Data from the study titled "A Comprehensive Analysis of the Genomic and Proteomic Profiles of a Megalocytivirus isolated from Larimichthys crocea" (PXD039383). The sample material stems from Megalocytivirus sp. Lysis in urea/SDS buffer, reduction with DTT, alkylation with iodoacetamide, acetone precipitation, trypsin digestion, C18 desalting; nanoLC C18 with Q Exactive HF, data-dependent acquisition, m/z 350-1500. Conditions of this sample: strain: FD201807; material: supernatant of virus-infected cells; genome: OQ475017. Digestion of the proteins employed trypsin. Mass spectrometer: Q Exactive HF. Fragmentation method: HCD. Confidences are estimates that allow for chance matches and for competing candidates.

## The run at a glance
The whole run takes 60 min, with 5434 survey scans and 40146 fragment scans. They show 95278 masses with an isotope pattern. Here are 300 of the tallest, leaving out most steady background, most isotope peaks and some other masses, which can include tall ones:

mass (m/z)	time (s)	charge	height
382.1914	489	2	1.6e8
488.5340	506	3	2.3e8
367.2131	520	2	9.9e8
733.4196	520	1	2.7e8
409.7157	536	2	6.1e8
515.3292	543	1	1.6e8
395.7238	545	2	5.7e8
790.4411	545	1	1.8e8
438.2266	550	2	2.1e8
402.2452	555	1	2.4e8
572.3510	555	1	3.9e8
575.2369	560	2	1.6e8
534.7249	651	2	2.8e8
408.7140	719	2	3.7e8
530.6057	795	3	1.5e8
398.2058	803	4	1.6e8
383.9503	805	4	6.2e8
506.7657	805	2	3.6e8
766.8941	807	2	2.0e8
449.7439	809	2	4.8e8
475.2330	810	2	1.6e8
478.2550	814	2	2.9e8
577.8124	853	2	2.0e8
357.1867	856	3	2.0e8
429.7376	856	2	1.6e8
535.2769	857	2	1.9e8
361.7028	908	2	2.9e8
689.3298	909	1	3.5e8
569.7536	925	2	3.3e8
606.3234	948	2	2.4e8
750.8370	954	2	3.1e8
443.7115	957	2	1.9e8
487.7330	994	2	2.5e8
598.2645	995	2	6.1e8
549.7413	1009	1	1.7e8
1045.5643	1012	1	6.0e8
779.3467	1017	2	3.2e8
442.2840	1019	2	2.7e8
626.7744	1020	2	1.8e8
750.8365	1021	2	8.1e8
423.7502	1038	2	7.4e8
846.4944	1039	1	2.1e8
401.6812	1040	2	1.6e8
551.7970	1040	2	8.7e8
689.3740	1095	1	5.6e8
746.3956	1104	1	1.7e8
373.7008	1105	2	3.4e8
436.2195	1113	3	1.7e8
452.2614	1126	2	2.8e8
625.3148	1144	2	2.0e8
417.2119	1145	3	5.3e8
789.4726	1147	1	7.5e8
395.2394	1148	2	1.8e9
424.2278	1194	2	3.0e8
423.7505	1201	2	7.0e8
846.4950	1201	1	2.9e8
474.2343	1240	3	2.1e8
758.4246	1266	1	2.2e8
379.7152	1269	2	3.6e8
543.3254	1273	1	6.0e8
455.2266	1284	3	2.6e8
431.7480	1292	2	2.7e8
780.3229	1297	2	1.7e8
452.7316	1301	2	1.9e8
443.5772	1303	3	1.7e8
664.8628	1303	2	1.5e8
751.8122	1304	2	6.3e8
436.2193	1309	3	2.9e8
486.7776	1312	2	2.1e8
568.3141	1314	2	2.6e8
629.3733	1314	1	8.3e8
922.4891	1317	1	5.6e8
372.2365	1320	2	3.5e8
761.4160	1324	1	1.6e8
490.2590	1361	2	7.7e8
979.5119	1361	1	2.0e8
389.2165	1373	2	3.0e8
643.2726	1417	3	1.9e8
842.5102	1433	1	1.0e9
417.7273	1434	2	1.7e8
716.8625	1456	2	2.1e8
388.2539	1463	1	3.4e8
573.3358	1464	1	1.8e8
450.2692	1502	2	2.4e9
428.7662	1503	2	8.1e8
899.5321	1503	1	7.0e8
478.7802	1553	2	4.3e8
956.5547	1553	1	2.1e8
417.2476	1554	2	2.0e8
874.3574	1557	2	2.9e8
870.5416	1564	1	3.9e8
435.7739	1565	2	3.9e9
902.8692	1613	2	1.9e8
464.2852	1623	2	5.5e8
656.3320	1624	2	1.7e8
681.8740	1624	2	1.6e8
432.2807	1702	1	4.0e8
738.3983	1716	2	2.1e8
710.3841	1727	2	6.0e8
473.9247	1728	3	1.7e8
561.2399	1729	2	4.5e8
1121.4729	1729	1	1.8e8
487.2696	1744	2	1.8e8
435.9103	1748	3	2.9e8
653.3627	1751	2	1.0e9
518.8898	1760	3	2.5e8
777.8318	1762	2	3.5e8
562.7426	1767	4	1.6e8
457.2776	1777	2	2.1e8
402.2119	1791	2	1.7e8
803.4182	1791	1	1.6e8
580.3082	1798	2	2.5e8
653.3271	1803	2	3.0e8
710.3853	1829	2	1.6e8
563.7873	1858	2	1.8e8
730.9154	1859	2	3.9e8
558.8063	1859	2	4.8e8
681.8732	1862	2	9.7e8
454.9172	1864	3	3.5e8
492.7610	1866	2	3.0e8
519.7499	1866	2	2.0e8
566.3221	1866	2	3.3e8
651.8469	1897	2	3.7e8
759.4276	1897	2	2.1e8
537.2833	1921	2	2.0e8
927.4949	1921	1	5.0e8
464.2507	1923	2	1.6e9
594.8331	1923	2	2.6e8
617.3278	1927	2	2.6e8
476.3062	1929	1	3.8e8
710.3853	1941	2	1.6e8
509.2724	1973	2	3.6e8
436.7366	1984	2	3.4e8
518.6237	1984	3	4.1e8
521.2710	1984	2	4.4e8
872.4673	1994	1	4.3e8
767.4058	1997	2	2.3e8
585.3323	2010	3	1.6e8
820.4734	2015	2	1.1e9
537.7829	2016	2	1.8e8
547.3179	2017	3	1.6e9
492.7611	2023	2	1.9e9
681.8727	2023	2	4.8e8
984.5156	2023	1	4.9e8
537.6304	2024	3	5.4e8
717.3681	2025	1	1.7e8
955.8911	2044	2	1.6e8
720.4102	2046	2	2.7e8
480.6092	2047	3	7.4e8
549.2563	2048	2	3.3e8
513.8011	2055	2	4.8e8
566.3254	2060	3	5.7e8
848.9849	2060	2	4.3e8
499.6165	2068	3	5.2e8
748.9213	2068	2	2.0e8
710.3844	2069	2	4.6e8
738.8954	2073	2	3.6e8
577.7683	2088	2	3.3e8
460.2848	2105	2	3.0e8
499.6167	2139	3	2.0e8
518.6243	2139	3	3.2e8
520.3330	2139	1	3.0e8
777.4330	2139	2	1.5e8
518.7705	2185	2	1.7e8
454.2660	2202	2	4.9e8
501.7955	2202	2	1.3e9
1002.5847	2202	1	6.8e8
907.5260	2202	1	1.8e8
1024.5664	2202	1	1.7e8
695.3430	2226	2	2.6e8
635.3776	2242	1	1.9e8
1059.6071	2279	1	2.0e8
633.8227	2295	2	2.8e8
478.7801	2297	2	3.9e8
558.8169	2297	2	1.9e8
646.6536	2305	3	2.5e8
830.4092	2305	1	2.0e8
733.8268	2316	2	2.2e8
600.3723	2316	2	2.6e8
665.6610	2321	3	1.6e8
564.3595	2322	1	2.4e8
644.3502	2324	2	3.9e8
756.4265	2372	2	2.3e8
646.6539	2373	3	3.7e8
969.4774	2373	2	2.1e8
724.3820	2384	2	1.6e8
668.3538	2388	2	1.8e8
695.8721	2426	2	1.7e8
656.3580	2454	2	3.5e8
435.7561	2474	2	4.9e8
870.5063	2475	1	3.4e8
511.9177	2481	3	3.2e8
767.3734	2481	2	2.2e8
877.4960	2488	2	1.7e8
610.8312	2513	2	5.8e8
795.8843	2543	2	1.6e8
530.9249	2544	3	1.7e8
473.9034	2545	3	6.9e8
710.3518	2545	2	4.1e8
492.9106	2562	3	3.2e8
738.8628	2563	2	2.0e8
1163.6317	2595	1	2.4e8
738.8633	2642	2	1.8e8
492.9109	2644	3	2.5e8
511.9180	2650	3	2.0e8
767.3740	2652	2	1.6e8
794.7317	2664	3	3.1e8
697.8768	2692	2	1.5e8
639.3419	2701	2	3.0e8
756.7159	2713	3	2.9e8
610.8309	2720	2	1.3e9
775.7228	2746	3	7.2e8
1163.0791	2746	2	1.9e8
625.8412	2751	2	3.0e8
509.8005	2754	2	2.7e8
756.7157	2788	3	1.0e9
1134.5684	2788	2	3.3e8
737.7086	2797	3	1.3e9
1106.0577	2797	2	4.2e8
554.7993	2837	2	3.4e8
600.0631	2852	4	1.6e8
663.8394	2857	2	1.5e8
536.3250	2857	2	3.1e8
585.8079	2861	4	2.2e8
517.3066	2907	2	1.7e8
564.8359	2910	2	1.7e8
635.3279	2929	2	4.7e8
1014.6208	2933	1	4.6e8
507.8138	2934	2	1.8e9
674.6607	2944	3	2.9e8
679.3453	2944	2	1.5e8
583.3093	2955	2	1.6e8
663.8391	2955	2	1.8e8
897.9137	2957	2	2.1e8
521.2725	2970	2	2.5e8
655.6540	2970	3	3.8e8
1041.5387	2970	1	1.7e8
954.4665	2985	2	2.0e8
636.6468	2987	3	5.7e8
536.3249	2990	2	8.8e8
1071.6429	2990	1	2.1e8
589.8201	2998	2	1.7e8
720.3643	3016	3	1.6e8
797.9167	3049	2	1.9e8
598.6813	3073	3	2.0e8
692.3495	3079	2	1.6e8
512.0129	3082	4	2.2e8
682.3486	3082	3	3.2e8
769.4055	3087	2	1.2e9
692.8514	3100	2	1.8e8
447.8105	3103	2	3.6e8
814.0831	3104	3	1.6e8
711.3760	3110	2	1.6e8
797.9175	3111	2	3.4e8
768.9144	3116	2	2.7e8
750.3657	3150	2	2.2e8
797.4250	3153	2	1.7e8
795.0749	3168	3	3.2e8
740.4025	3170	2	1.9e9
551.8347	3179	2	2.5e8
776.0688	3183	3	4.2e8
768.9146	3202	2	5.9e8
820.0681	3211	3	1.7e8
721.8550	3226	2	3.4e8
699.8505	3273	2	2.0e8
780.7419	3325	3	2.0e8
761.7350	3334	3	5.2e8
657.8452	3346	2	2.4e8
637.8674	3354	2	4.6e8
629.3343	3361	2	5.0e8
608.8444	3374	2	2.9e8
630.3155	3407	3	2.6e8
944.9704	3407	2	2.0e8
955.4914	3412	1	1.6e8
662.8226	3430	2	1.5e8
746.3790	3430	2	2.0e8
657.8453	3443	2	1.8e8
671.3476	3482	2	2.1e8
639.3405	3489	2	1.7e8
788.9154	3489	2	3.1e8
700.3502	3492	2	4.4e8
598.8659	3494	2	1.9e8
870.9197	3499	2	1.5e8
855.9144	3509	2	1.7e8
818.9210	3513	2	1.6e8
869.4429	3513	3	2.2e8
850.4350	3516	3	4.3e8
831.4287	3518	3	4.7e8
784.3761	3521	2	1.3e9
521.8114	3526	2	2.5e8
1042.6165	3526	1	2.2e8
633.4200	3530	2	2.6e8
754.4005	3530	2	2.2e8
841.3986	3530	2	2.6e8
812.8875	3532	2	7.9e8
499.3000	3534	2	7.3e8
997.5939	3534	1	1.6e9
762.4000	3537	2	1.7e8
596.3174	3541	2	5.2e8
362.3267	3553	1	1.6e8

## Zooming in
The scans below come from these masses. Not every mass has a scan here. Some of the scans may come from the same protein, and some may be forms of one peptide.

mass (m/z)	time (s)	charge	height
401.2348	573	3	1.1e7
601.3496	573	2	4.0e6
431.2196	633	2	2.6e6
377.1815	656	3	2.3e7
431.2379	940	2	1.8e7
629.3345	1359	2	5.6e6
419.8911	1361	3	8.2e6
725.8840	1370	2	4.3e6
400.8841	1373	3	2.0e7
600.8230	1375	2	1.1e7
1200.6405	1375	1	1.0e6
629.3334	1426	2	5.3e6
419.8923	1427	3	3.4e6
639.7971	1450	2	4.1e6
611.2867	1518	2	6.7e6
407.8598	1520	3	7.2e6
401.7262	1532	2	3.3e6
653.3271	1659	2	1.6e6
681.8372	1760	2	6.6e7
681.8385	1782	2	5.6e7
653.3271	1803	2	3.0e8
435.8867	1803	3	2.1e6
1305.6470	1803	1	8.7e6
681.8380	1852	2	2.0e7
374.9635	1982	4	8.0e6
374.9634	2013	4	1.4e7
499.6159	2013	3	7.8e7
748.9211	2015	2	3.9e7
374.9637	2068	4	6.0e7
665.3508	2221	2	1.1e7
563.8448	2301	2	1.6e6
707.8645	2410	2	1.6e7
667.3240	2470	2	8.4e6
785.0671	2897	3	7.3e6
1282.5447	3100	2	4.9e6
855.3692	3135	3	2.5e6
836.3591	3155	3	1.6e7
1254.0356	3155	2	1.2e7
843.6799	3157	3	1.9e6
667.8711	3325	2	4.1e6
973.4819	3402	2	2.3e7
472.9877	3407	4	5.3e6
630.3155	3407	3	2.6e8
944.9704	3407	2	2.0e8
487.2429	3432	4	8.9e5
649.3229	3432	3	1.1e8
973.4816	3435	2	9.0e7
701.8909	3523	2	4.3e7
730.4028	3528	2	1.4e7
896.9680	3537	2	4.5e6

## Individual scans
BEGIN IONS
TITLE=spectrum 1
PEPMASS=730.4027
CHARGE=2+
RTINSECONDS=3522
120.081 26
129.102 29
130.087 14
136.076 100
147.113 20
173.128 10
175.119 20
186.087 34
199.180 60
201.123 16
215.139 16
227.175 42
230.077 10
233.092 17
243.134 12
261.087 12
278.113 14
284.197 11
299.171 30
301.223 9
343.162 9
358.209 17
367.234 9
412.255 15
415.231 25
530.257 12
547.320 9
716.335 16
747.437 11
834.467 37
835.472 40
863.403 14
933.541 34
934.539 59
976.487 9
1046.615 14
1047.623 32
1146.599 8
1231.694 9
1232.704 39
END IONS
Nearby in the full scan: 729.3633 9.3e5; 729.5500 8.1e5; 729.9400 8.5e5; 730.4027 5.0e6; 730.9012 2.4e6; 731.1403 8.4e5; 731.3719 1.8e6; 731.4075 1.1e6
Candidate peptides:
- VTIGLLFWD(+57.02)GPGK: very weak
Fragment matches: 129.102 y1-H2O, 120.081 imm F, 147.113 y1, 358.209 y4, 201.123 b2, 716.335 y6, 130.087 y1-NH3, 863.403 y7, 530.257 y5, 173.128 a2, 976.487 y8, 1146.599 y10

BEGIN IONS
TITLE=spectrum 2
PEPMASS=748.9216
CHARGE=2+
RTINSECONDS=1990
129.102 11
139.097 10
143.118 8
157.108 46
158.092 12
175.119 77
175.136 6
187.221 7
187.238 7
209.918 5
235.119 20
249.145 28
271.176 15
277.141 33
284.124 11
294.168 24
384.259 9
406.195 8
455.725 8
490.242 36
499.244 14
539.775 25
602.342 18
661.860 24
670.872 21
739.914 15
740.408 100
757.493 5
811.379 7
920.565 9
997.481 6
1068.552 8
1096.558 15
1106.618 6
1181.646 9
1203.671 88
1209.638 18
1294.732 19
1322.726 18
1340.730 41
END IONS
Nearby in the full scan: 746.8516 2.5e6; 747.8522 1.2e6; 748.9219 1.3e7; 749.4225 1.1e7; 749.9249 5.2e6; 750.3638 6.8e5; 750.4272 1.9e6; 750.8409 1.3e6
Candidate peptides:
- RHPE(+57.02)YAVSVLLR: strong
Fragment matches: 740.408 precursor-NH3²⁺, 1203.671 y10, 175.119 y1, 157.108 y1-H2O, 1340.730 y11, 490.242 b8-H2O²⁺, 277.141 b2-NH3, 539.775 b9-H2O²⁺, 661.860 b11²⁺, 294.168 b2, 670.872 y11²⁺, 235.119 HP internal, 1294.732 a11, 1322.726 b11, 1209.638 b10, 602.342 y10²⁺, 739.914 precursor-H2O²⁺, 1096.558 b9, 271.176 y2-NH3, 499.244 b8²⁺, 158.092 y1-NH3, 284.124 PE(+57.02) internal, 920.565 y8, 384.259 y3-NH3, 1181.646 a10, 455.725 b7²⁺, 1068.552 a9, 406.195 b6²⁺, 811.379 b6, 1106.618 y9, 997.481 b8, 757.493 y7

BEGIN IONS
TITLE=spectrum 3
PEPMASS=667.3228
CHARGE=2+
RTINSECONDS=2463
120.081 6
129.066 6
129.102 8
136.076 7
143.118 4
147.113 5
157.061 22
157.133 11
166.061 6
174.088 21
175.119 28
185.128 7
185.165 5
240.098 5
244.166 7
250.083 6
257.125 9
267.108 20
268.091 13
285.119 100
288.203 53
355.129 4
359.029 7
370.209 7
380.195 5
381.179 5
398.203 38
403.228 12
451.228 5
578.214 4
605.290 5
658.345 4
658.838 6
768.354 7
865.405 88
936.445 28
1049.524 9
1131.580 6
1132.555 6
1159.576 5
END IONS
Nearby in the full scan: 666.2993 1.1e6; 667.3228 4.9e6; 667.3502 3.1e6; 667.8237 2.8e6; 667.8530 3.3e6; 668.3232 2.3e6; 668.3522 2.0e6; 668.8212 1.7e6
Candidate peptides:
- (+27.99)-QQLAPYSDDLR: moderate
Fragment matches: 285.119 b2, 865.405 y7, 288.203 y2, 398.203 b3, 175.119 y1, 936.445 y8, 157.061 b1, 267.108 b2-H2O, 268.091 b2-NH3, 403.228 y3, 157.133 LA-CO internal, 257.125 a2, 1049.524 y9, 370.209 a3, 185.128 LA internal, 136.076 imm Y, 768.354 y6, 129.066 a1, 380.195 b3-H2O, 1159.576 y10-H2O, 605.290 y5, 451.228 b4-H2O, 381.179 b3-NH3

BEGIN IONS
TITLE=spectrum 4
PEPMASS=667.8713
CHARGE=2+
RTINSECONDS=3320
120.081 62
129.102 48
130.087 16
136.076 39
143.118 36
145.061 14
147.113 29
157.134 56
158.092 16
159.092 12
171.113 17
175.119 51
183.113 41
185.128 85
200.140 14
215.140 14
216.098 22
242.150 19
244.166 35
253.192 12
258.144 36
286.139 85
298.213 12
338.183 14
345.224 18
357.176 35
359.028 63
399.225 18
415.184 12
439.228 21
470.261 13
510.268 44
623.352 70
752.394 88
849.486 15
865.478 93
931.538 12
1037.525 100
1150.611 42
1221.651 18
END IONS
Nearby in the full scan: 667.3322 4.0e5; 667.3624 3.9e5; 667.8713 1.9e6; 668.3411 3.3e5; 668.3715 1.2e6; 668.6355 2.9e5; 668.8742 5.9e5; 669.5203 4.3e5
Candidate peptides:
- LALD(+57.02)LEIATYR: moderate
- LALD(+57.02)IEIATYR: very weak
The I/L forms fit the peaks equally well.
Fragment matches, taking the likeliest candidate: 1037.525 y8, 865.478 y7, 752.394 y6, 185.128 b2, 286.139 LD(+57.02) internal, 623.352 y5, 157.134 a2, 175.119 y1, 510.268 y4, 1150.611 y9, 136.076 imm Y, 258.144 LD(+57.02)-CO internal, 357.176 ALD(+57.02) internal, 439.228 y3, 399.225 LD(+57.02)L internal, 1221.651 y10, 158.092 y1-NH3, 338.183 y2, 470.261 b4, 298.213 b3, 415.184 D(+57.02)LE internal

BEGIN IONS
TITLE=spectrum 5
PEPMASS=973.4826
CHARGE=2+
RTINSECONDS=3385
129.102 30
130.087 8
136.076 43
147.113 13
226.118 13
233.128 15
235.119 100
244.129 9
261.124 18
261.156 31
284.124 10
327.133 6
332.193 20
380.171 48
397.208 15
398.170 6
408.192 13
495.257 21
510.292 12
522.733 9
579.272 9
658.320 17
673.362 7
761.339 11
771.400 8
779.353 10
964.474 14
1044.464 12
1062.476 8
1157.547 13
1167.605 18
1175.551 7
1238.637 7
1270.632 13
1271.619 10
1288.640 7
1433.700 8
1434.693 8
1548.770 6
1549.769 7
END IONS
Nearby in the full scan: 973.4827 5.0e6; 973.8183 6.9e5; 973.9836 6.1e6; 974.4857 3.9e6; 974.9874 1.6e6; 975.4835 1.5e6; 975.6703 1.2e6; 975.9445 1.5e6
Candidate peptides:
- HPYFYAPE(+57.02)LLYYANK: moderate
Fragment matches: 235.119 b2, 380.171 b3-H2O, 136.076 imm Y, 261.156 y2, 129.102 y1-H2O, 495.257 y4, 332.193 y3, 261.124 PY internal, 1167.605 y9, 658.320 y5, 397.208 PE(+57.02)L internal, 233.128 PY-CO internal, 964.474 precursor-H2O²⁺, 1270.632 b10-H2O, 147.113 y1, 1157.547 b9-H2O, 408.192 PYF internal, 1044.464 b8-H2O, 510.292 PE(+57.02)LL internal, 761.339 b6-H2O, 284.124 PE(+57.02) internal, 779.353 b6, 579.272 b9-H2O²⁺, 522.733 b8-H2O²⁺, 244.129 y2-NH3, 1062.476 b8, 1434.693 b11-H2O+i, 1433.700 b11-H2O, 130.087 y1-NH3, 771.400 y6, 1175.551 b9, 1288.640 b10, 1238.637 y10, 1549.769 y12+i, 398.170 YYA internal, 327.133 YY internal, 1548.770 y12

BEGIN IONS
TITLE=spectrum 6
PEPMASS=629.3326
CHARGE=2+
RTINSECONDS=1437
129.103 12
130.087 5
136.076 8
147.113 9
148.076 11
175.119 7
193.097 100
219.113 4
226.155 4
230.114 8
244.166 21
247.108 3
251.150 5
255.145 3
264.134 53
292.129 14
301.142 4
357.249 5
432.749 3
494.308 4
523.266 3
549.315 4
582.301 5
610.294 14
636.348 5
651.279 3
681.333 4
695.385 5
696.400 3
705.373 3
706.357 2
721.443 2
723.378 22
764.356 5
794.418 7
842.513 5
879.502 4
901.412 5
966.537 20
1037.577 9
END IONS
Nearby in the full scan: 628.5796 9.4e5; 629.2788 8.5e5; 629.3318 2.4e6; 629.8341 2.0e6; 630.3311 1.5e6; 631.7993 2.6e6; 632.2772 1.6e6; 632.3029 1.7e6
Candidate peptides:
- (+57.02)-YASSANLHLPK: strong
Fragment matches: 193.097 a1, 264.134 a2, 244.166 y2, 966.537 y9, 292.129 b2, 129.103 y1-H2O, 1037.577 y10, 147.113 y1, 136.076 imm Y, 251.150 LH internal, 764.356 b7, 901.412 b8, 130.087 y1-NH3, 357.249 y3, 226.155 y2-H2O, 879.502 y8, 494.308 y4, 651.279 b6, 721.443 y6

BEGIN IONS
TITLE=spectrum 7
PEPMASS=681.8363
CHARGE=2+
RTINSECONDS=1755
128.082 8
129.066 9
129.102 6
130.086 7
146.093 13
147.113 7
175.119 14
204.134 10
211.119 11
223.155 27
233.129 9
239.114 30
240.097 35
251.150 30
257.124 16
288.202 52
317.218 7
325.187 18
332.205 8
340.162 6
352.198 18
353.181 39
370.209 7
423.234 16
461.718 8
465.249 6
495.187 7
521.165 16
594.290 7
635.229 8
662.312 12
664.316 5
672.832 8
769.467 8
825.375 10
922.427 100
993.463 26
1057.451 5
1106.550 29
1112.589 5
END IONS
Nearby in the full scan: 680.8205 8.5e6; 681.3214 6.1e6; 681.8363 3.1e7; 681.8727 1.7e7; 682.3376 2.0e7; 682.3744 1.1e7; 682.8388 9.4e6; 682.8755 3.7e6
Candidate peptides:
- QQLAPYSD(+57.02)DLR: very weak
- QQLAPYSDD(+57.02)LR: very weak
The peaks do not settle the modification site.
Fragment matches, taking the likeliest candidate: 922.427 y7, 288.202 y2, 353.181 b3-NH3, 240.097 b2-NH3, 239.114 b2-H2O, 1106.550 y9, 993.463 y8, 352.198 b3-H2O, 423.234 b4-H2O, 257.124 b2, 175.119 y1, 662.312 y5, 825.375 y6, 672.832 precursor-H2O²⁺, 635.229 PYSD(+57.02)D internal, 461.718 y7²⁺, 370.209 b3, 1057.451 b9-H2O

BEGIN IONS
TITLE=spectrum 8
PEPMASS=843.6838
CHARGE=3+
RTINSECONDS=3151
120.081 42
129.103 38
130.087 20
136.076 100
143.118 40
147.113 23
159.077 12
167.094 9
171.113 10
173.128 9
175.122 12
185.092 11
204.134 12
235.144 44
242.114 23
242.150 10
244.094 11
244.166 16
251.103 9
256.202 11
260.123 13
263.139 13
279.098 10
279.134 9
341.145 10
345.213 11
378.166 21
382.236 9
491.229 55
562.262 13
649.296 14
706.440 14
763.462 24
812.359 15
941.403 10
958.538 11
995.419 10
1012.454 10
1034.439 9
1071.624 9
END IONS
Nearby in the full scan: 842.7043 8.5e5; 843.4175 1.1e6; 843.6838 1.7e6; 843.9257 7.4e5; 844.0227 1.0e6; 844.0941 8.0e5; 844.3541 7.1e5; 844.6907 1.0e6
Candidate peptides: no reliable match

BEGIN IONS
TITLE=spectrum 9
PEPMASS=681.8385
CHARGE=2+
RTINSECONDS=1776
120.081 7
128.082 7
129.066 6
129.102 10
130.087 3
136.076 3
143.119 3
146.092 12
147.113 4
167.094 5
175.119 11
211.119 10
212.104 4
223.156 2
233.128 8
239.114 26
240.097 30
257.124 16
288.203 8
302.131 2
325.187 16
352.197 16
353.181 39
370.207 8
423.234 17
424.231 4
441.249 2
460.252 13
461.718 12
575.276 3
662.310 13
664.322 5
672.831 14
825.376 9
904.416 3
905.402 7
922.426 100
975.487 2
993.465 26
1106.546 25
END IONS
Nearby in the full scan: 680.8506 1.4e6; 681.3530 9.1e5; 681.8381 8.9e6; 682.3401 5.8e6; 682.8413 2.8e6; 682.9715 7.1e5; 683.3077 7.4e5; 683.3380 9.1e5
Candidate peptides:
- QQLAPYSDD(+57.02)LR: moderate
Fragment matches: 922.426 y7, 353.181 b3-NH3, 240.097 b2-NH3, 239.114 b2-H2O, 993.465 y8, 1106.546 y9, 423.234 b4-H2O, 352.197 b3-H2O, 257.124 b2, 672.831 precursor-H2O²⁺, 662.310 y5, 460.252 y3, 461.718 y7²⁺, 175.119 y1, 825.376 y6, 370.207 b3, 288.203 y2, 905.402 y7-NH3, 136.076 imm Y, 575.276 y4, 904.416 y7-H2O, 441.249 b4

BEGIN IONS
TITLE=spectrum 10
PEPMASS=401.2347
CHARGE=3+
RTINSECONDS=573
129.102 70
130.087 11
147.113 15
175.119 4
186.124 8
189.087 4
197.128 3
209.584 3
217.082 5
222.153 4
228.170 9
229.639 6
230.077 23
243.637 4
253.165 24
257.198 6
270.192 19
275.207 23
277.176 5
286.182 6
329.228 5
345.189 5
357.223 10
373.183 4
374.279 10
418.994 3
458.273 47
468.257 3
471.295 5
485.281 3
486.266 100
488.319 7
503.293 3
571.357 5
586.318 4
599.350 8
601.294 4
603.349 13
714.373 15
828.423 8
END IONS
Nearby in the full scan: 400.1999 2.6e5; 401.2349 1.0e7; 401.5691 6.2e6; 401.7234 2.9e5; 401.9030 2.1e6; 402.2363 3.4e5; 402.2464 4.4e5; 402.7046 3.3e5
Candidate peptides:
- LRSEIDNVKK: very strong
Fragment matches: 486.266 b4, 129.102 y1-H2O, 458.273 a4, 253.165 b2-NH3, 230.077 DN internal, 275.207 y2, 270.192 b2, 714.373 b6, 147.113 y1, 603.349 y5, 130.087 y1-NH3, 374.279 y3, 357.223 b3, 228.170 VK internal, 828.423 b7, 599.350 b5, 488.319 y4, 257.198 y2-H2O, 571.357 a5, 471.295 y4-NH3, 329.228 a3, 217.082 SE internal, 586.318 y5-NH3, 373.183 RSE internal, 243.637 b4²⁺, 189.087 SE-CO internal, 468.257 b4-H2O

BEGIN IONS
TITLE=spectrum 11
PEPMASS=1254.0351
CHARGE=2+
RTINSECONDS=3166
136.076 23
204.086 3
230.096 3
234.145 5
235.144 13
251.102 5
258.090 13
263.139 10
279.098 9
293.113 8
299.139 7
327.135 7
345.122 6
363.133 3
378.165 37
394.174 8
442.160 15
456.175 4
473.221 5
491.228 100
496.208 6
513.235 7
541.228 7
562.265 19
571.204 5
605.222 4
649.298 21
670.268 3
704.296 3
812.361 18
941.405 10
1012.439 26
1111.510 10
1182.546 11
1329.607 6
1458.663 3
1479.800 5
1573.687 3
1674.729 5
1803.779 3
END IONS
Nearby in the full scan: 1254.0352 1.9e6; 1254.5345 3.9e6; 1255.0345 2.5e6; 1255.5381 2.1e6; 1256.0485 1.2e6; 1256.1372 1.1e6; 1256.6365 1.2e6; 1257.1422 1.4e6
Candidate peptides:
- VYDYYETDEFAVAEYSAPC(+57.02)SK: very strong
Fragment matches: 491.228 y4, 378.165 b3, 1012.439 y9, 136.076 imm Y, 649.298 y6, 562.265 y5, 812.361 y7, 442.160 YDY internal, 235.144 a2, 258.090 PC(+57.02) internal, 1182.546 y11, 1111.510 y10, 263.139 b2, 941.405 y8, 279.098 YD internal, 394.174 y3, 293.113 YE internal, 513.235 a4, 327.135 YY internal, 299.139 YY-CO internal, 541.228 b4, 1329.607 y12, 345.122 PC(+57.02)S internal, 234.145 y2, 473.221 y4-H2O, 571.204 DYYE internal, 1674.729 y15, 251.102 YS internal, 605.222 YDYY internal, 456.175 YYE internal, 1458.663 y13, 704.296 b5, 230.096 PC(+57.02)-CO internal, 1803.779 y16, 1573.687 y14

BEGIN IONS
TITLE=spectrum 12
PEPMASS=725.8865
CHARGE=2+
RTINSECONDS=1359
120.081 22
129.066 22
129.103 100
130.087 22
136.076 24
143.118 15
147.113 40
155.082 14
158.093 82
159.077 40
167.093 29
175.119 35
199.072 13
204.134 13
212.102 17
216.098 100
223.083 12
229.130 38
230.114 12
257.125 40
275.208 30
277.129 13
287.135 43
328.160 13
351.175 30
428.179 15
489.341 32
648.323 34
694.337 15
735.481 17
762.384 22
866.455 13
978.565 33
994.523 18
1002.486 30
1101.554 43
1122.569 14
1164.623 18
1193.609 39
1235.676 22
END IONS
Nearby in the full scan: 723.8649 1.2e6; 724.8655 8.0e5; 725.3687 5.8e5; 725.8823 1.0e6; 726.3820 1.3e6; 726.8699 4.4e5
Candidate peptides:
- TNAE(+57.02)NEFVTIKK: strong
Fragment matches: 129.103 y1-H2O, 216.098 b2, 287.135 b3, 147.113 y1, 978.565 y8, 489.341 y4, 275.208 y2, 120.081 imm F, 130.087 y1-NH3, 1235.676 y10, 1164.623 y9, 735.481 y6, 199.072 b2-NH3

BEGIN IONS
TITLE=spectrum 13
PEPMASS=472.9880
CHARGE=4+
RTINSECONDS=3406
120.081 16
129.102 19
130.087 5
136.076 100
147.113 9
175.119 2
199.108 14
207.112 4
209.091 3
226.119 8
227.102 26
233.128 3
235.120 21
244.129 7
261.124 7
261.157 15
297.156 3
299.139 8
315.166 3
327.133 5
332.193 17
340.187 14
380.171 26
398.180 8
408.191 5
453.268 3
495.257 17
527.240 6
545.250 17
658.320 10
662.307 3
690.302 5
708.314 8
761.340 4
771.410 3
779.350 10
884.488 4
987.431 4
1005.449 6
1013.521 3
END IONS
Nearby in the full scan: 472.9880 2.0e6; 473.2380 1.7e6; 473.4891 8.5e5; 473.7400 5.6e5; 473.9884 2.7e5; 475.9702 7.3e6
Candidate peptides:
- HPYFYAPELLYYANK: very strong
Fragment matches: 136.076 imm Y, 227.102 PE internal, 380.171 b3-H2O, 235.120 b2, 129.102 y1-H2O, 545.250 b4, 332.193 y3, 495.257 y4, 120.081 imm F, 261.157 y2, 199.108 PE-CO internal, 340.187 PEL internal, 658.320 y5, 779.350 b6, 147.113 y1, 708.314 b5, 299.139 YY-CO internal, 398.180 b3, 261.124 PY internal, 244.129 y2-NH3, 527.240 b4-H2O, 1005.449 b8, 690.302 b5-H2O, 130.087 y1-NH3, 327.133 YY internal, 408.191 PYF internal, 987.431 b8-H2O, 884.488 y7, 761.340 b6-H2O, 771.410 y6, 233.128 PY-CO internal, 209.091 PE-H2O internal, 453.268 PELL internal, 315.166 y3-NH3, 1013.521 y8

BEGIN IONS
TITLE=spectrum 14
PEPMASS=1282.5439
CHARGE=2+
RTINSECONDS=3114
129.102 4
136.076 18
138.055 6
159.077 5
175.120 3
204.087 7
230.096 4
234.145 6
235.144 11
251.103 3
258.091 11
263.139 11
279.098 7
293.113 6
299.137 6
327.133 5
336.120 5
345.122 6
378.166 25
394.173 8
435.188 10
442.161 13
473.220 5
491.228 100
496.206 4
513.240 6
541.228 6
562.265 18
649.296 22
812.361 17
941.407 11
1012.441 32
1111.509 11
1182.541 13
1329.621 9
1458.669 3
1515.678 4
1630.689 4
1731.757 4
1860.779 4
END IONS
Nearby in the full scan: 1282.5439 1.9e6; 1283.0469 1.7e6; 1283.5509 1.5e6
Candidate peptides:
- VYDYYETDE(+57.02)FAVAEYSAPC(+57.02)SK: weak
- VYDYYETD(+57.02)EFAVAEYSAPC(+57.02)SK: very weak
The peaks do not settle the modification site.
Fragment matches, taking the likeliest candidate: 491.228 y4, 1012.441 y9, 378.166 b3, 649.296 y6, 562.265 y5, 136.076 imm Y, 812.361 y7, 1182.541 y11, 442.161 YDY internal, 1111.509 y10, 258.091 PC(+57.02) internal, 235.144 a2, 263.139 b2, 941.407 y8, 1329.621 y12, 394.173 y3, 279.098 YD internal, 299.137 YY-CO internal, 541.228 b4, 345.122 PC(+57.02)S internal, 234.145 y2, 293.113 YE internal, 473.220 y4-H2O, 327.133 YY internal, 159.077 SA internal, 230.096 PC(+57.02)-CO internal, 1731.757 y15, 129.102 y1-H2O, 1860.779 y16, 1515.678 y13, 251.103 YS internal

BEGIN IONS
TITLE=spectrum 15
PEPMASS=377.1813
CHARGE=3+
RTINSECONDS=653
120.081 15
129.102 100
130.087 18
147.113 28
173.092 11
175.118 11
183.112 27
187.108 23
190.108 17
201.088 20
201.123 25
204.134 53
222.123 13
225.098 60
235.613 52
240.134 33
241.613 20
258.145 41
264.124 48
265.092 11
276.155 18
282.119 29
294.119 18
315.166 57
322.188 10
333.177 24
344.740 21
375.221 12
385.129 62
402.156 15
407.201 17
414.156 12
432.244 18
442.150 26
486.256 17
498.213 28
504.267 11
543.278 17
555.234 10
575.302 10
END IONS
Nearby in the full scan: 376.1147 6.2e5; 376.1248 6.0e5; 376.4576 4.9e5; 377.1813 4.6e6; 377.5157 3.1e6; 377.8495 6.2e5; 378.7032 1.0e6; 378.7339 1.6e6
Candidate peptides: unidentified

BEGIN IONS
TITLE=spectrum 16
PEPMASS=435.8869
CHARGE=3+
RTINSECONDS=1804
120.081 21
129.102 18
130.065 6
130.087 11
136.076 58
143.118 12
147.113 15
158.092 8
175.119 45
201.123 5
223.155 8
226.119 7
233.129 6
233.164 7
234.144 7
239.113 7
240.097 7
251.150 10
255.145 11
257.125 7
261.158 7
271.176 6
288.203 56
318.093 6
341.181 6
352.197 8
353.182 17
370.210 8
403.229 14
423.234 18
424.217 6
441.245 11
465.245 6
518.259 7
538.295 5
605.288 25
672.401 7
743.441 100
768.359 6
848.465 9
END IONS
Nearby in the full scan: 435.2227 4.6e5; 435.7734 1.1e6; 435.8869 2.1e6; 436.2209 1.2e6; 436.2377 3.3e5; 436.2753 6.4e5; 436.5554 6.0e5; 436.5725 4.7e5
Candidate peptides:
- QQLAPYSDDLR: very strong
Fragment matches: 136.076 imm Y, 288.203 y2, 175.119 y1, 605.288 y5, 423.234 b4-H2O, 353.182 b3-NH3, 403.229 y3, 441.245 b4, 158.092 y1-NH3, 370.210 b3, 352.197 b3-H2O, 518.259 y4, 240.097 b2-NH3, 239.113 b2-H2O, 257.125 b2, 271.176 y2-NH3, 424.217 b4-NH3, 768.359 y6, 318.093 SDD internal, 538.295 b5

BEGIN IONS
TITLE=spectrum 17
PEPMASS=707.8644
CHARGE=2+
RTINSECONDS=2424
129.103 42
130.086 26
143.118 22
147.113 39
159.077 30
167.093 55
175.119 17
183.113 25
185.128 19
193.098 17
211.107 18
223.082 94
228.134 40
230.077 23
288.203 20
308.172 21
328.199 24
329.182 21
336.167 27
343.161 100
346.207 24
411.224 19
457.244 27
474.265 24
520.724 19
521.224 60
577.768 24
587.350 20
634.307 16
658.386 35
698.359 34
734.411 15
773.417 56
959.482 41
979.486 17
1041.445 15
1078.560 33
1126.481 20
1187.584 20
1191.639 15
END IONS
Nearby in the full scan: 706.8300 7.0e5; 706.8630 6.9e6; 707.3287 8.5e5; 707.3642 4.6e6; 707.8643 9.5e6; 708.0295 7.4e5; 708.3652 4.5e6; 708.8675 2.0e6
Candidate peptides:
- LNDLE(+57.02)DALQQAK: strong
Fragment matches: 343.161 b3, 773.417 y7, 129.103 y1-H2O, 959.482 y8, 228.134 b2, 147.113 y1, 658.386 y6, 457.244 y4-NH3, 130.086 y1-NH3, 474.265 y4, 328.199 y3-H2O, 346.207 y3, 230.077 ND internal, 329.182 y3-NH3, 587.350 y5, 1187.584 y10, 185.128 AL internal, 211.107 b2-NH3

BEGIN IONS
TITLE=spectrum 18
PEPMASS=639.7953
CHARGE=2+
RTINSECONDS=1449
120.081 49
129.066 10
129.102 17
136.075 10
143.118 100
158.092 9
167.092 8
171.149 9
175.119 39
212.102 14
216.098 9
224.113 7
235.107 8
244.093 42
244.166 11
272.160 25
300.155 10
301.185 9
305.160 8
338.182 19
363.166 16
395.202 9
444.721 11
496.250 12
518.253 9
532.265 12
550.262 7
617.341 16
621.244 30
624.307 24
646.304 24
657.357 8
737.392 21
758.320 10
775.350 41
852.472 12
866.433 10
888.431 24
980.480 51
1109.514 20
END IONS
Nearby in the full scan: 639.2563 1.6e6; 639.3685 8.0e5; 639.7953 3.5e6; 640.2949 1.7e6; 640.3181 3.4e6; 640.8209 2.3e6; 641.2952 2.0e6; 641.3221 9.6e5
Candidate peptides:
- AGDFLENH(+57.02)YR: moderate
Fragment matches: 120.081 imm F, 244.093 b3, 775.350 y5, 175.119 y1, 646.304 y4, 888.431 y6, 338.182 y2, 532.265 y3, 444.721 y6²⁺, 136.075 imm Y, 758.320 y5-NH3, 129.066 b2, 158.092 y1-NH3, 518.253 y7²⁺, 216.098 a3

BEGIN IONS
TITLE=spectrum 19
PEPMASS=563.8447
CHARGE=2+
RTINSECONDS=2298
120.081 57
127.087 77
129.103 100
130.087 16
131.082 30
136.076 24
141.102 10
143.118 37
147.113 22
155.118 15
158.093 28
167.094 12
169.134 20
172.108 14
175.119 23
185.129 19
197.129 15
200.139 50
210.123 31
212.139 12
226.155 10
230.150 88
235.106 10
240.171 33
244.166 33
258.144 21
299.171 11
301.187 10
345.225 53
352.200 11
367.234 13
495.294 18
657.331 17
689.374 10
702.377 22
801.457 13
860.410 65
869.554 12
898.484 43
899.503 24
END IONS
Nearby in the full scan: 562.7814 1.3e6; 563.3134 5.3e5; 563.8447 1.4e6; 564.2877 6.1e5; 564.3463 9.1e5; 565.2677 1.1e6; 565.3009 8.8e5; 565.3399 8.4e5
Candidate peptides:
- (+57.02)-TVQAVLTIPK: very weak
Fragment matches: 129.103 y1-H2O, 230.150 a2, 244.166 y2, 131.082 a1, 147.113 y1, 258.144 b2, 130.087 y1-NH3, 869.554 y8, 226.155 y2-H2O

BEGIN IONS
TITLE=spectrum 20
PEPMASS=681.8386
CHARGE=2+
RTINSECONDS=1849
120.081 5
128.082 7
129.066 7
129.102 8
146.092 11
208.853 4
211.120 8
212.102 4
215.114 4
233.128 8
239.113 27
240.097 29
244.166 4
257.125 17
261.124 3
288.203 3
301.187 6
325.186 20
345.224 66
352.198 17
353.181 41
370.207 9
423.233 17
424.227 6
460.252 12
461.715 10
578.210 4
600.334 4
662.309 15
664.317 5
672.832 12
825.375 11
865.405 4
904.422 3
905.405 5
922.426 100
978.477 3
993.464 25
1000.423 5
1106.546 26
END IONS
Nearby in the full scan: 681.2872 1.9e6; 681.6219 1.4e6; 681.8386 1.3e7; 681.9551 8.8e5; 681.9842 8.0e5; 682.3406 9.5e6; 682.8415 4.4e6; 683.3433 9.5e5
Candidate peptides: no peptide assigned

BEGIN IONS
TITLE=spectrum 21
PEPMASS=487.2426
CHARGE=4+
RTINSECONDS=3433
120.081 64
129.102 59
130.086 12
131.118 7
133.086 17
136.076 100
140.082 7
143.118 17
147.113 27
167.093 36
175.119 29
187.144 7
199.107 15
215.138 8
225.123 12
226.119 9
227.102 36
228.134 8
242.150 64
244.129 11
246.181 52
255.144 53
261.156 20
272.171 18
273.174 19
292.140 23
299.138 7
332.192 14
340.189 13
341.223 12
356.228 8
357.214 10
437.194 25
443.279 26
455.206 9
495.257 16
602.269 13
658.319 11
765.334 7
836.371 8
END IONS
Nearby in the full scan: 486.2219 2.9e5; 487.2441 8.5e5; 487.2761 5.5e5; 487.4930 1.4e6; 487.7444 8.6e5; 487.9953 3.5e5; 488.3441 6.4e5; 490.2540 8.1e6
Candidate peptides:
- H(+57.02)PYFYAPELLYYANK: weak
- (+57.02)-HPYFYAPELLYYANK: very weak
The peaks do not settle the modification site.
Fragment matches, taking the likeliest candidate: 136.076 imm Y, 120.081 imm F, 129.102 y1-H2O, 227.102 PE internal, 167.093 a1, 147.113 y1, 437.194 b3-H2O, 292.140 b2, 261.156 y2, 495.257 y4, 199.107 PE-CO internal, 332.192 y3, 602.269 b4, 340.189 PEL internal, 130.086 y1-NH3, 244.129 y2-NH3, 658.319 y5, 455.206 b3, 836.371 b6, 765.334 b5

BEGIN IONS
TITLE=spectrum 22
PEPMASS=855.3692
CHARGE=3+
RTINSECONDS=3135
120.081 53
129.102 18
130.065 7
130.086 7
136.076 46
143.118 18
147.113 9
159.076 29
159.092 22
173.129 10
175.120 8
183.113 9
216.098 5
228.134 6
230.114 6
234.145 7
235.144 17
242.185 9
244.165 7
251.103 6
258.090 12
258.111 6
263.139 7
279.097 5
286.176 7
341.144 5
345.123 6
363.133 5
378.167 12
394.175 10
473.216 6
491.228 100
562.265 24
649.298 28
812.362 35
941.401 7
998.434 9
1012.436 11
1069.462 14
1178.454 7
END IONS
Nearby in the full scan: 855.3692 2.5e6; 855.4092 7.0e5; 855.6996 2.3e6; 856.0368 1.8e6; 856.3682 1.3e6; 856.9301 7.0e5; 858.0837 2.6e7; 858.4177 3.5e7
Relative to scan 11, this peptide measures about 57.03 Da heavier. Shared peaks include that scan's b2, b3, y2, y3, y4, y5, y6 and y7. Moved by the same mass: that scan's y8 to 998.434, y9 to 1069.462.
Candidate peptides:
- VYDYYETDEFAVAE(+57.02)YSAPC(+57.02)SK: moderate
Fragment matches: 491.228 y4, 120.081 imm F, 136.076 imm Y, 812.362 y7, 159.076 SA internal, 649.298 y6, 562.265 y5, 129.102 y1-H2O, 235.144 a2, 1069.462 y9, 258.090 PC(+57.02) internal, 378.167 b3, 1012.436 y17²⁺, 394.175 y3, 147.113 y1, 998.434 y8, 263.139 b2, 130.086 y1-NH3, 1178.454 b9, 234.145 y2, 473.216 y4-H2O, 345.123 PC(+57.02)S internal, 251.103 YS internal, 279.097 YD internal

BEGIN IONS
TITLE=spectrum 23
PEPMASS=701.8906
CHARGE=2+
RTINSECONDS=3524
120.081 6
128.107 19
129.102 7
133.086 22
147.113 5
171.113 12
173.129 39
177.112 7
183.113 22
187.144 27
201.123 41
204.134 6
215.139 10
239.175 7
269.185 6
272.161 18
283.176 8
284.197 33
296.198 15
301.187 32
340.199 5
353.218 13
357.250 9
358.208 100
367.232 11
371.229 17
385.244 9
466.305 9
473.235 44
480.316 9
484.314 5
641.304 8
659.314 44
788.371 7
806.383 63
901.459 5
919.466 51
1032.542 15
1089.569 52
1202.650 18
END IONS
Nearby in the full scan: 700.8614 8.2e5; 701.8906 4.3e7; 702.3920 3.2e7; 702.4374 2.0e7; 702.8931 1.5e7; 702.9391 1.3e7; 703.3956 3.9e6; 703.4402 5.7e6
Candidate peptides:
- VTIGLLFWDGPGK: very strong
Fragment matches: 358.208 y4, 806.383 y7, 1089.569 y10, 919.466 y8, 473.235 y5, 659.314 y6, 201.123 b2, 173.129 a2, 284.197 IGL internal, 301.187 y3, 187.144 TI-CO internal, 183.113 b2-H2O, 272.161 TIG internal, 1202.650 y11, 371.229 b4, 1032.542 y9, 296.198 b3-H2O, 353.218 b4-H2O, 171.113 IG internal, 215.139 TI internal, 385.244 TIGL internal, 466.305 b5-H2O, 283.176 y3-H2O, 641.304 y6-H2O, 129.102 y1-H2O, 788.371 y7-H2O, 120.081 imm F, 204.134 y2, 340.199 y4-H2O, 147.113 y1, 901.459 y8-H2O, 484.314 b5

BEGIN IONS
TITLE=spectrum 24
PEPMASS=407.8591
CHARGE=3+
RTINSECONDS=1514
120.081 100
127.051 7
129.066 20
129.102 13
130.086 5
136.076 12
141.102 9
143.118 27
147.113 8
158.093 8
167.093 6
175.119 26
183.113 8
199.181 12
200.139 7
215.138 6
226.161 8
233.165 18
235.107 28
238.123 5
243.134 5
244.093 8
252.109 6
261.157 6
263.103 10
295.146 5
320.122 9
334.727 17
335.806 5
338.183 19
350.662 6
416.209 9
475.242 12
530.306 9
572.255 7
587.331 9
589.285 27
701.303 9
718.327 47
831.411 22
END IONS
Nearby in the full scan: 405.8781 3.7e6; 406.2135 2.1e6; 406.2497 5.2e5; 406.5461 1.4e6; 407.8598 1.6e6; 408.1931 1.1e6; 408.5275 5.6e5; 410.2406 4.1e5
Candidate peptides:
- AGDFLENHYR: very strong
Fragment matches: 120.081 imm F, 718.327 y5, 235.107 DF-CO internal, 589.285 y4, 175.119 y1, 831.411 y6, 129.066 b2, 338.183 y2, 475.242 y3, 136.076 imm Y, 263.103 DF internal, 320.122 GDF internal, 416.209 y6²⁺, 701.303 y5-NH3, 244.093 b3, 158.093 y1-NH3, 572.255 y4-NH3, 215.138 LE-CO internal, 350.662 y5-H2O²⁺, 252.109 NH internal, 238.123 y3²⁺, 295.146 y4²⁺, 243.134 LE internal

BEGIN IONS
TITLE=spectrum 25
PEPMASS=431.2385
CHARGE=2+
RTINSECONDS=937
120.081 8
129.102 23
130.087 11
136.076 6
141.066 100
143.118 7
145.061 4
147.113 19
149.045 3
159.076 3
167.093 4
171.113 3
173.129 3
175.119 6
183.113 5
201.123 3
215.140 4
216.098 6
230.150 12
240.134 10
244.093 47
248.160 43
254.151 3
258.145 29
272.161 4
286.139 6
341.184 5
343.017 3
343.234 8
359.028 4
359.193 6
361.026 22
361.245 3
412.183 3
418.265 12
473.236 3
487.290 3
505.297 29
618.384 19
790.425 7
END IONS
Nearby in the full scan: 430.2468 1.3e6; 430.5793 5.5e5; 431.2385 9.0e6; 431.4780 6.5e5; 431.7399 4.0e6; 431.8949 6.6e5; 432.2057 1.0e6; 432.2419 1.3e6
Candidate peptides:
- AD(+57.02)LSGITK: weak
- (+57.02)-ADLSGITK: very weak
The peaks do not settle the modification site.
Fragment matches, taking the likeliest candidate: 244.093 b2, 248.160 y2, 258.145 LSG internal, 505.297 y5, 129.102 y1-H2O, 618.384 y6, 147.113 y1, 418.265 y4, 230.150 y2-H2O, 130.087 y1-NH3, 240.134 LSG-H2O internal, 343.234 y3-H2O, 143.118 GI-CO internal, 790.425 y7, 286.139 D(+57.02)L internal, 216.098 a2, 359.193 SGIT internal, 215.140 IT internal, 272.161 GIT internal, 145.061 SG internal, 171.113 GI internal, 201.123 y4-NH3²⁺, 254.151 GIT-H2O internal, 361.245 y3, 487.290 y5-H2O

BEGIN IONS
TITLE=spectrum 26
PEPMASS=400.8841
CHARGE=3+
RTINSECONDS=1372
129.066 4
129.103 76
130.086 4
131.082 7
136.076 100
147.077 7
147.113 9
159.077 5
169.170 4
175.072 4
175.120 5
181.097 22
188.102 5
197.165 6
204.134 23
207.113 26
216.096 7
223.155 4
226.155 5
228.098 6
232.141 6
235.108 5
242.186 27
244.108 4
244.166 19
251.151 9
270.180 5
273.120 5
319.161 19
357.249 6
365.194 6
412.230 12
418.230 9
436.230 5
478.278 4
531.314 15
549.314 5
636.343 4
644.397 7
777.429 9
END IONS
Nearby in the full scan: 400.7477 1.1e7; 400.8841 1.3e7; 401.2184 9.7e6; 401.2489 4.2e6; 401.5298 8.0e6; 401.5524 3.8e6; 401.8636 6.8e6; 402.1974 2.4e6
Relative to scan 6, the neutral mass is about 57.02 Da lighter. The peaks in common include scan 6's y1, y2 and y3. Shifted by that mass: scan 6's b2 to 235.108.
Candidate peptides:
- YASSANLHLPK: strong
Fragment matches: 136.076 imm Y, 129.103 y1-H2O, 207.113 a2, 244.166 y2, 147.113 y1, 365.194 NLH internal, 357.249 y3, 235.108 b2, 436.230 ANLH internal, 273.120 SAN internal, 226.155 y2-H2O, 130.086 y1-NH3, 478.278 NLHL internal

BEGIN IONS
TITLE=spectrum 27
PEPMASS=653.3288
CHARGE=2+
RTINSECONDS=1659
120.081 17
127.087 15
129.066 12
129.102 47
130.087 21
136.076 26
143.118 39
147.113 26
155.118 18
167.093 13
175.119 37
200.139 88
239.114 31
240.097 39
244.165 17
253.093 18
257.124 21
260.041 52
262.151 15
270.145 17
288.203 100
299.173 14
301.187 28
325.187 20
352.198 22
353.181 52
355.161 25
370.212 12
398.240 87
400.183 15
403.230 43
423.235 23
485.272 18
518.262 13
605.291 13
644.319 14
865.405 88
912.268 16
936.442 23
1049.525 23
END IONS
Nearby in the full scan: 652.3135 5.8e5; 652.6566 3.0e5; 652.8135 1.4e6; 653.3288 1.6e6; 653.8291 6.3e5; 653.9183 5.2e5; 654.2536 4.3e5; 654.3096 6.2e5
The same neutral mass as scan 16, at another charge, but 2 min earlier. The peaks in common include scan 16's b2, b3, y1, y2, y3, y4 and y5.
Candidate peptides:
- QQLAPYSDDLR: very strong
Fragment matches: 288.203 y2, 865.405 y7, 353.181 b3-NH3, 403.230 y3, 240.097 b2-NH3, 175.119 y1, 239.114 b2-H2O, 136.076 imm Y, 423.235 b4-H2O, 936.442 y8, 1049.525 y9, 352.198 b3-H2O, 257.124 b2, 644.319 precursor-H2O²⁺, 605.291 y5, 518.262 y4, 370.212 b3

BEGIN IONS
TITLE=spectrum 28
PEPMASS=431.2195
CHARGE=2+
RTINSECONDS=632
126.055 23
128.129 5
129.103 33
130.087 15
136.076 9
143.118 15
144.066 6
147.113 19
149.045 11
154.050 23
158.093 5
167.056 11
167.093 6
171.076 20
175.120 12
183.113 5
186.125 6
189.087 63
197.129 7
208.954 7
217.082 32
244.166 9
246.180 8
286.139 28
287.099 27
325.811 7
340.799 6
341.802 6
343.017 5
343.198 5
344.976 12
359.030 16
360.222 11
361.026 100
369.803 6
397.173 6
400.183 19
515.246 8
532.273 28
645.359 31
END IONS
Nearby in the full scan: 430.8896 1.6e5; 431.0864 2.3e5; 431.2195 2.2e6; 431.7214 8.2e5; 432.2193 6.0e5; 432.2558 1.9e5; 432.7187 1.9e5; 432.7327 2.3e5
Candidate peptides:
- SEID(+57.02)NVK: strong
Fragment matches: 189.087 a2, 129.103 y1-H2O, 217.082 b2, 645.359 y5, 532.273 y4, 147.113 y1, 400.183 ID(+57.02)N internal, 130.087 y1-NH3, 360.222 y3, 246.180 y2, 515.246 y4-NH3, 343.198 y3-NH3

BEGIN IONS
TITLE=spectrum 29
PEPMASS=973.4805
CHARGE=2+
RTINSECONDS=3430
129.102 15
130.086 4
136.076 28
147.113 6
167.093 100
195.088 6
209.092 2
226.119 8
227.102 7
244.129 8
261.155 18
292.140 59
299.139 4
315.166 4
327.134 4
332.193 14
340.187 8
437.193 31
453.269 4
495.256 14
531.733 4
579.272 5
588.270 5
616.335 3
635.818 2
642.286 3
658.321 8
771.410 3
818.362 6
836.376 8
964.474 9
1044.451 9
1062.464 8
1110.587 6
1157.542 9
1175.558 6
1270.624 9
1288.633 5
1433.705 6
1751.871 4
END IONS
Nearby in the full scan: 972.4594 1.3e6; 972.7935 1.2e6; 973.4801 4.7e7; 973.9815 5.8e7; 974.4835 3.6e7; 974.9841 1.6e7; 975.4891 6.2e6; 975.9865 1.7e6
Relative to scan 13, this peptide measures about 57.02 Da heavier. The peaks in common include scan 13's y1, y2, y3, y4, y5 and y6. Moved by the same mass: that scan's b2 to 292.140, b6 to 836.376, b8 to 1062.464.
Candidate peptides:
- H(+57.02)PYFYAPELLYYANK: strong
Fragment matches: 167.093 a1, 292.140 b2, 437.193 b3-H2O, 136.076 imm Y, 261.155 y2, 129.102 y1-H2O, 332.193 y3, 495.256 y4, 964.474 precursor-H2O²⁺, 1157.542 b9-H2O, 1270.624 b10-H2O, 1044.451 b8-H2O, 658.321 y5, 340.187 PEL internal, 1062.464 b8, 244.129 y2-NH3, 836.376 b6, 227.102 PE internal, 818.362 b6-H2O, 147.113 y1, 1433.705 b11-H2O, 1110.587 y9, 1175.558 b9, 579.272 b9-H2O²⁺, 588.270 b9²⁺, 1288.633 b10, 299.139 YY-CO internal, 1751.871 y14, 327.134 YY internal, 453.269 PELL internal, 531.733 b8²⁺, 130.086 y1-NH3, 315.166 y3-NH3, 771.410 y6, 616.335 PELLY internal, 635.818 b10-H2O²⁺, 209.092 PE-H2O internal

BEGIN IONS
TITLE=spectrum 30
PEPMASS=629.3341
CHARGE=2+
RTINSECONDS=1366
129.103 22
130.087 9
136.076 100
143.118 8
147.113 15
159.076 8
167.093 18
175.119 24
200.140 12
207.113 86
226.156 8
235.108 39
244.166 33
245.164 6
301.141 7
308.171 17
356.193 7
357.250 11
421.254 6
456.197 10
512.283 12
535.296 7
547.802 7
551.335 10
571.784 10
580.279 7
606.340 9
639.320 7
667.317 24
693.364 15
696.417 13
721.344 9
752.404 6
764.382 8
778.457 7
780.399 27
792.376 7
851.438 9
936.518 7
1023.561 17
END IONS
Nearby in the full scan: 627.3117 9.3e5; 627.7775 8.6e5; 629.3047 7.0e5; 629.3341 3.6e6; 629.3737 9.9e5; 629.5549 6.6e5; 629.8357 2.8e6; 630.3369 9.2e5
Same precursor as scan 6. A modification may sit on another residue here, which would move the fragments between the two sites. Recurring here: scan 6's y1, y2 and y3.
Candidate peptides:
- YASSANLH(+57.02)LPK: strong
Fragment matches: 136.076 imm Y, 207.113 a2, 235.108 b2, 244.166 y2, 129.103 y1-H2O, 1023.561 y9, 308.171 LH(+57.02) internal, 147.113 y1, 512.283 y9²⁺, 357.250 y3, 551.335 y4, 130.087 y1-NH3, 226.156 y2-H2O, 159.076 AS internal, 547.802 y10²⁺, 778.457 y6, 535.296 NLH(+57.02)L internal, 936.518 y8, 421.254 LH(+57.02)L internal

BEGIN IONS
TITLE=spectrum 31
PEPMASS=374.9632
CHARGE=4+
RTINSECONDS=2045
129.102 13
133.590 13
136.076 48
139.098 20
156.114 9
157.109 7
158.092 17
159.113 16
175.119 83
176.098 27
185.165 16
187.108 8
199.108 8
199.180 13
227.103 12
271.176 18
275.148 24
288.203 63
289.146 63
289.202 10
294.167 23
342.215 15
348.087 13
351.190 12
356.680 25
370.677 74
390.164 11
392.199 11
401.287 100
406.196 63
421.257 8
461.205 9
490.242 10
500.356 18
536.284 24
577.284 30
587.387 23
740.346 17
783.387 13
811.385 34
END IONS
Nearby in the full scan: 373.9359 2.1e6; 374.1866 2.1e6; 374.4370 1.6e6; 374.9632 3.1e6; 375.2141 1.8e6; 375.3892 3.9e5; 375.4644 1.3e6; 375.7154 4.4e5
Candidate peptides:
- (+57.02)-RHPEYAVSVLLR: weak
- RH(+57.02)PEYAVSVLLR: very weak
The peaks do not settle the modification site.
Fragment matches, taking the likeliest candidate: 401.287 y3, 175.119 y1, 370.677 b5²⁺, 406.196 b6²⁺, 288.203 y2, 289.146 b4²⁺, 136.076 imm Y, 811.385 b6, 577.284 b4, 176.098 b2²⁺, 587.387 y5, 271.176 y2-NH3, 500.356 y4, 740.346 b5, 158.092 y1-NH3, 159.113 VS-CO internal, 783.387 a6, 351.190 b2, 227.103 PE internal, 390.164 PEY internal, 490.242 b8-H2O²⁺, 461.205 PEYA internal, 199.108 PE-CO internal, 187.108 VS internal, 157.109 y1-H2O

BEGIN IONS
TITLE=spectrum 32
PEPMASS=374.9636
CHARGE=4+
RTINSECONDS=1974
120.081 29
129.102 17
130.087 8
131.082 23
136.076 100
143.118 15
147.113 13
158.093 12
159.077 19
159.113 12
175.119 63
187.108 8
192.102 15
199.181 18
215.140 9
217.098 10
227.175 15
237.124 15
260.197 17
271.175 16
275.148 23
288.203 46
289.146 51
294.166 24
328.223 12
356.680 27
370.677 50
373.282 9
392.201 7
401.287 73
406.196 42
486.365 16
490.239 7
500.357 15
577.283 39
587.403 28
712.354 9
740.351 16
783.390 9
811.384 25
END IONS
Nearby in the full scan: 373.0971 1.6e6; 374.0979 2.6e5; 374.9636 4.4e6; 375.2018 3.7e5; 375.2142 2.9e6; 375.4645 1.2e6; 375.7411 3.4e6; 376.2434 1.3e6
Candidate peptides:
- RHPE(+57.02)YAVSVLLR: weak
- (+57.02)-RHPEYAVSVLLR: very weak
- RH(+57.02)PEYAVSVLLR: very weak
The peaks do not settle the modification site.
Fragment matches, taking the likeliest candidate: 136.076 imm Y, 401.287 y3, 175.119 y1, 289.146 b4²⁺, 370.677 b5²⁺, 288.203 y2, 406.196 b6²⁺, 577.283 b4, 811.384 b6, 294.166 b2, 199.181 LL-CO internal, 740.351 b5, 271.175 y2-NH3, 227.175 LL internal, 500.357 y4, 158.093 y1-NH3, 783.390 a6, 712.354 a5, 187.108 b3-H2O²⁺, 490.239 b8-H2O²⁺

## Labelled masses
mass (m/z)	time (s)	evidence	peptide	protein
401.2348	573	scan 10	LRSEIDNVKK	KRT1 of Homo sapiens (or a close relative), a contaminant
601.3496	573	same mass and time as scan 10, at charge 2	LRSEIDNVKK	KRT1 of Homo sapiens (or a close relative), a contaminant
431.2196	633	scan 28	SEID(+57.02)NVK	KRT1 of Homo sapiens (or a close relative), a contaminant
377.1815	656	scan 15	unassigned	-
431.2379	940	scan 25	AD(+57.02)LSGITK (site uncertain)	-
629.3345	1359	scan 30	YASSANLH(+57.02)LPK	-
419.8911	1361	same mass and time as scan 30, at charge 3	YASSANLH(+57.02)LPK	-
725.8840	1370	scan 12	TNAE(+57.02)NEFVTIKK	KRT1 of Homo sapiens (or a close relative), a contaminant
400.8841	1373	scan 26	YASSANLHLPK	-
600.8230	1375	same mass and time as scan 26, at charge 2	YASSANLHLPK	-
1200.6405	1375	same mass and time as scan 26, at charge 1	YASSANLHLPK	-
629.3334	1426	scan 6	(+57.02)-YASSANLHLPK	-
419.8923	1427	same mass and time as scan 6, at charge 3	(+57.02)-YASSANLHLPK	-
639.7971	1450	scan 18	AGDFLENH(+57.02)YR (uncertain)	-
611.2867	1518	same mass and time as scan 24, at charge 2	AGDFLENHYR	-
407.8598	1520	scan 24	AGDFLENHYR	-
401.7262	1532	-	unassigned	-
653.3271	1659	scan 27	QQLAPYSDDLR	-
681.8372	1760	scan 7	QQLAPYSD(+57.02)DLR (only a guess)	-
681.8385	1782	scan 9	QQLAPYSDD(+57.02)LR (uncertain)	-
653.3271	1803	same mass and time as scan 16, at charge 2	QQLAPYSDDLR	-
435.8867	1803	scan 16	QQLAPYSDDLR	-
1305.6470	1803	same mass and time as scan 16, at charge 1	QQLAPYSDDLR	-
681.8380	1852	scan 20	unassigned	-
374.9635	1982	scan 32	RHPE(+57.02)YAVSVLLR (only a guess)	-
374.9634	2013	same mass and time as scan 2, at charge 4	RHPE(+57.02)YAVSVLLR	-
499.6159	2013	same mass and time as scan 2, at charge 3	RHPE(+57.02)YAVSVLLR	-
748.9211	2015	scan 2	RHPE(+57.02)YAVSVLLR	-
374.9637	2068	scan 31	(+57.02)-RHPEYAVSVLLR (only a guess)	-
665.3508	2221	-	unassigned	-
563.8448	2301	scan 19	(+57.02)-TVQAVLTIPK (only a guess)	-
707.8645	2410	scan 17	LNDLE(+57.02)DALQQAK	KRT1 of Homo sapiens (or a close relative), a contaminant
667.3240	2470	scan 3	(+27.99)-QQLAPYSDDLR (uncertain)	-
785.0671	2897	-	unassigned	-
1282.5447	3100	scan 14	VYDYYETDE(+57.02)FAVAEYSAPC(+57.02)SK (only a guess)	-
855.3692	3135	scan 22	VYDYYETDEFAVAE(+57.02)YSAPC(+57.02)SK (uncertain)	-
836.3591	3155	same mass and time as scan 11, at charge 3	VYDYYETDEFAVAEYSAPC(+57.02)SK	-
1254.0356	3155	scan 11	VYDYYETDEFAVAEYSAPC(+57.02)SK	-
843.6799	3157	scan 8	unassigned	-
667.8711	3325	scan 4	LALD(+57.02)LEIATYR (I or L uncertain)	KRT1 of Homo sapiens (or a close relative), a contaminant
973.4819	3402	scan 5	HPYFYAPE(+57.02)LLYYANK (uncertain)	-
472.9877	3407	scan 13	HPYFYAPELLYYANK	-
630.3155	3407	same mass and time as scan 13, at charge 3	HPYFYAPELLYYANK	-
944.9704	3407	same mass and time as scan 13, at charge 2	HPYFYAPELLYYANK	-
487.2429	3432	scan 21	H(+57.02)PYFYAPELLYYANK (only a guess)	-
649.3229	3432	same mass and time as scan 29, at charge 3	H(+57.02)PYFYAPELLYYANK	-
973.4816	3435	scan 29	H(+57.02)PYFYAPELLYYANK	-
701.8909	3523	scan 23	VTIGLLFWDGPGK	-
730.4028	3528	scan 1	VTIGLLFWD(+57.02)GPGK (only a guess)	-
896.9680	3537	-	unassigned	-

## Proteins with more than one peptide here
- Scans 4, 10, 12, 17 and 28: 5 peptides of Keratin, type II cytoskeletal 1 (KRT1, P04264, Homo sapiens), a common contaminant. These scans cover residues 278-289, 408-417, 444-455 and 473-483 of its 644 residues.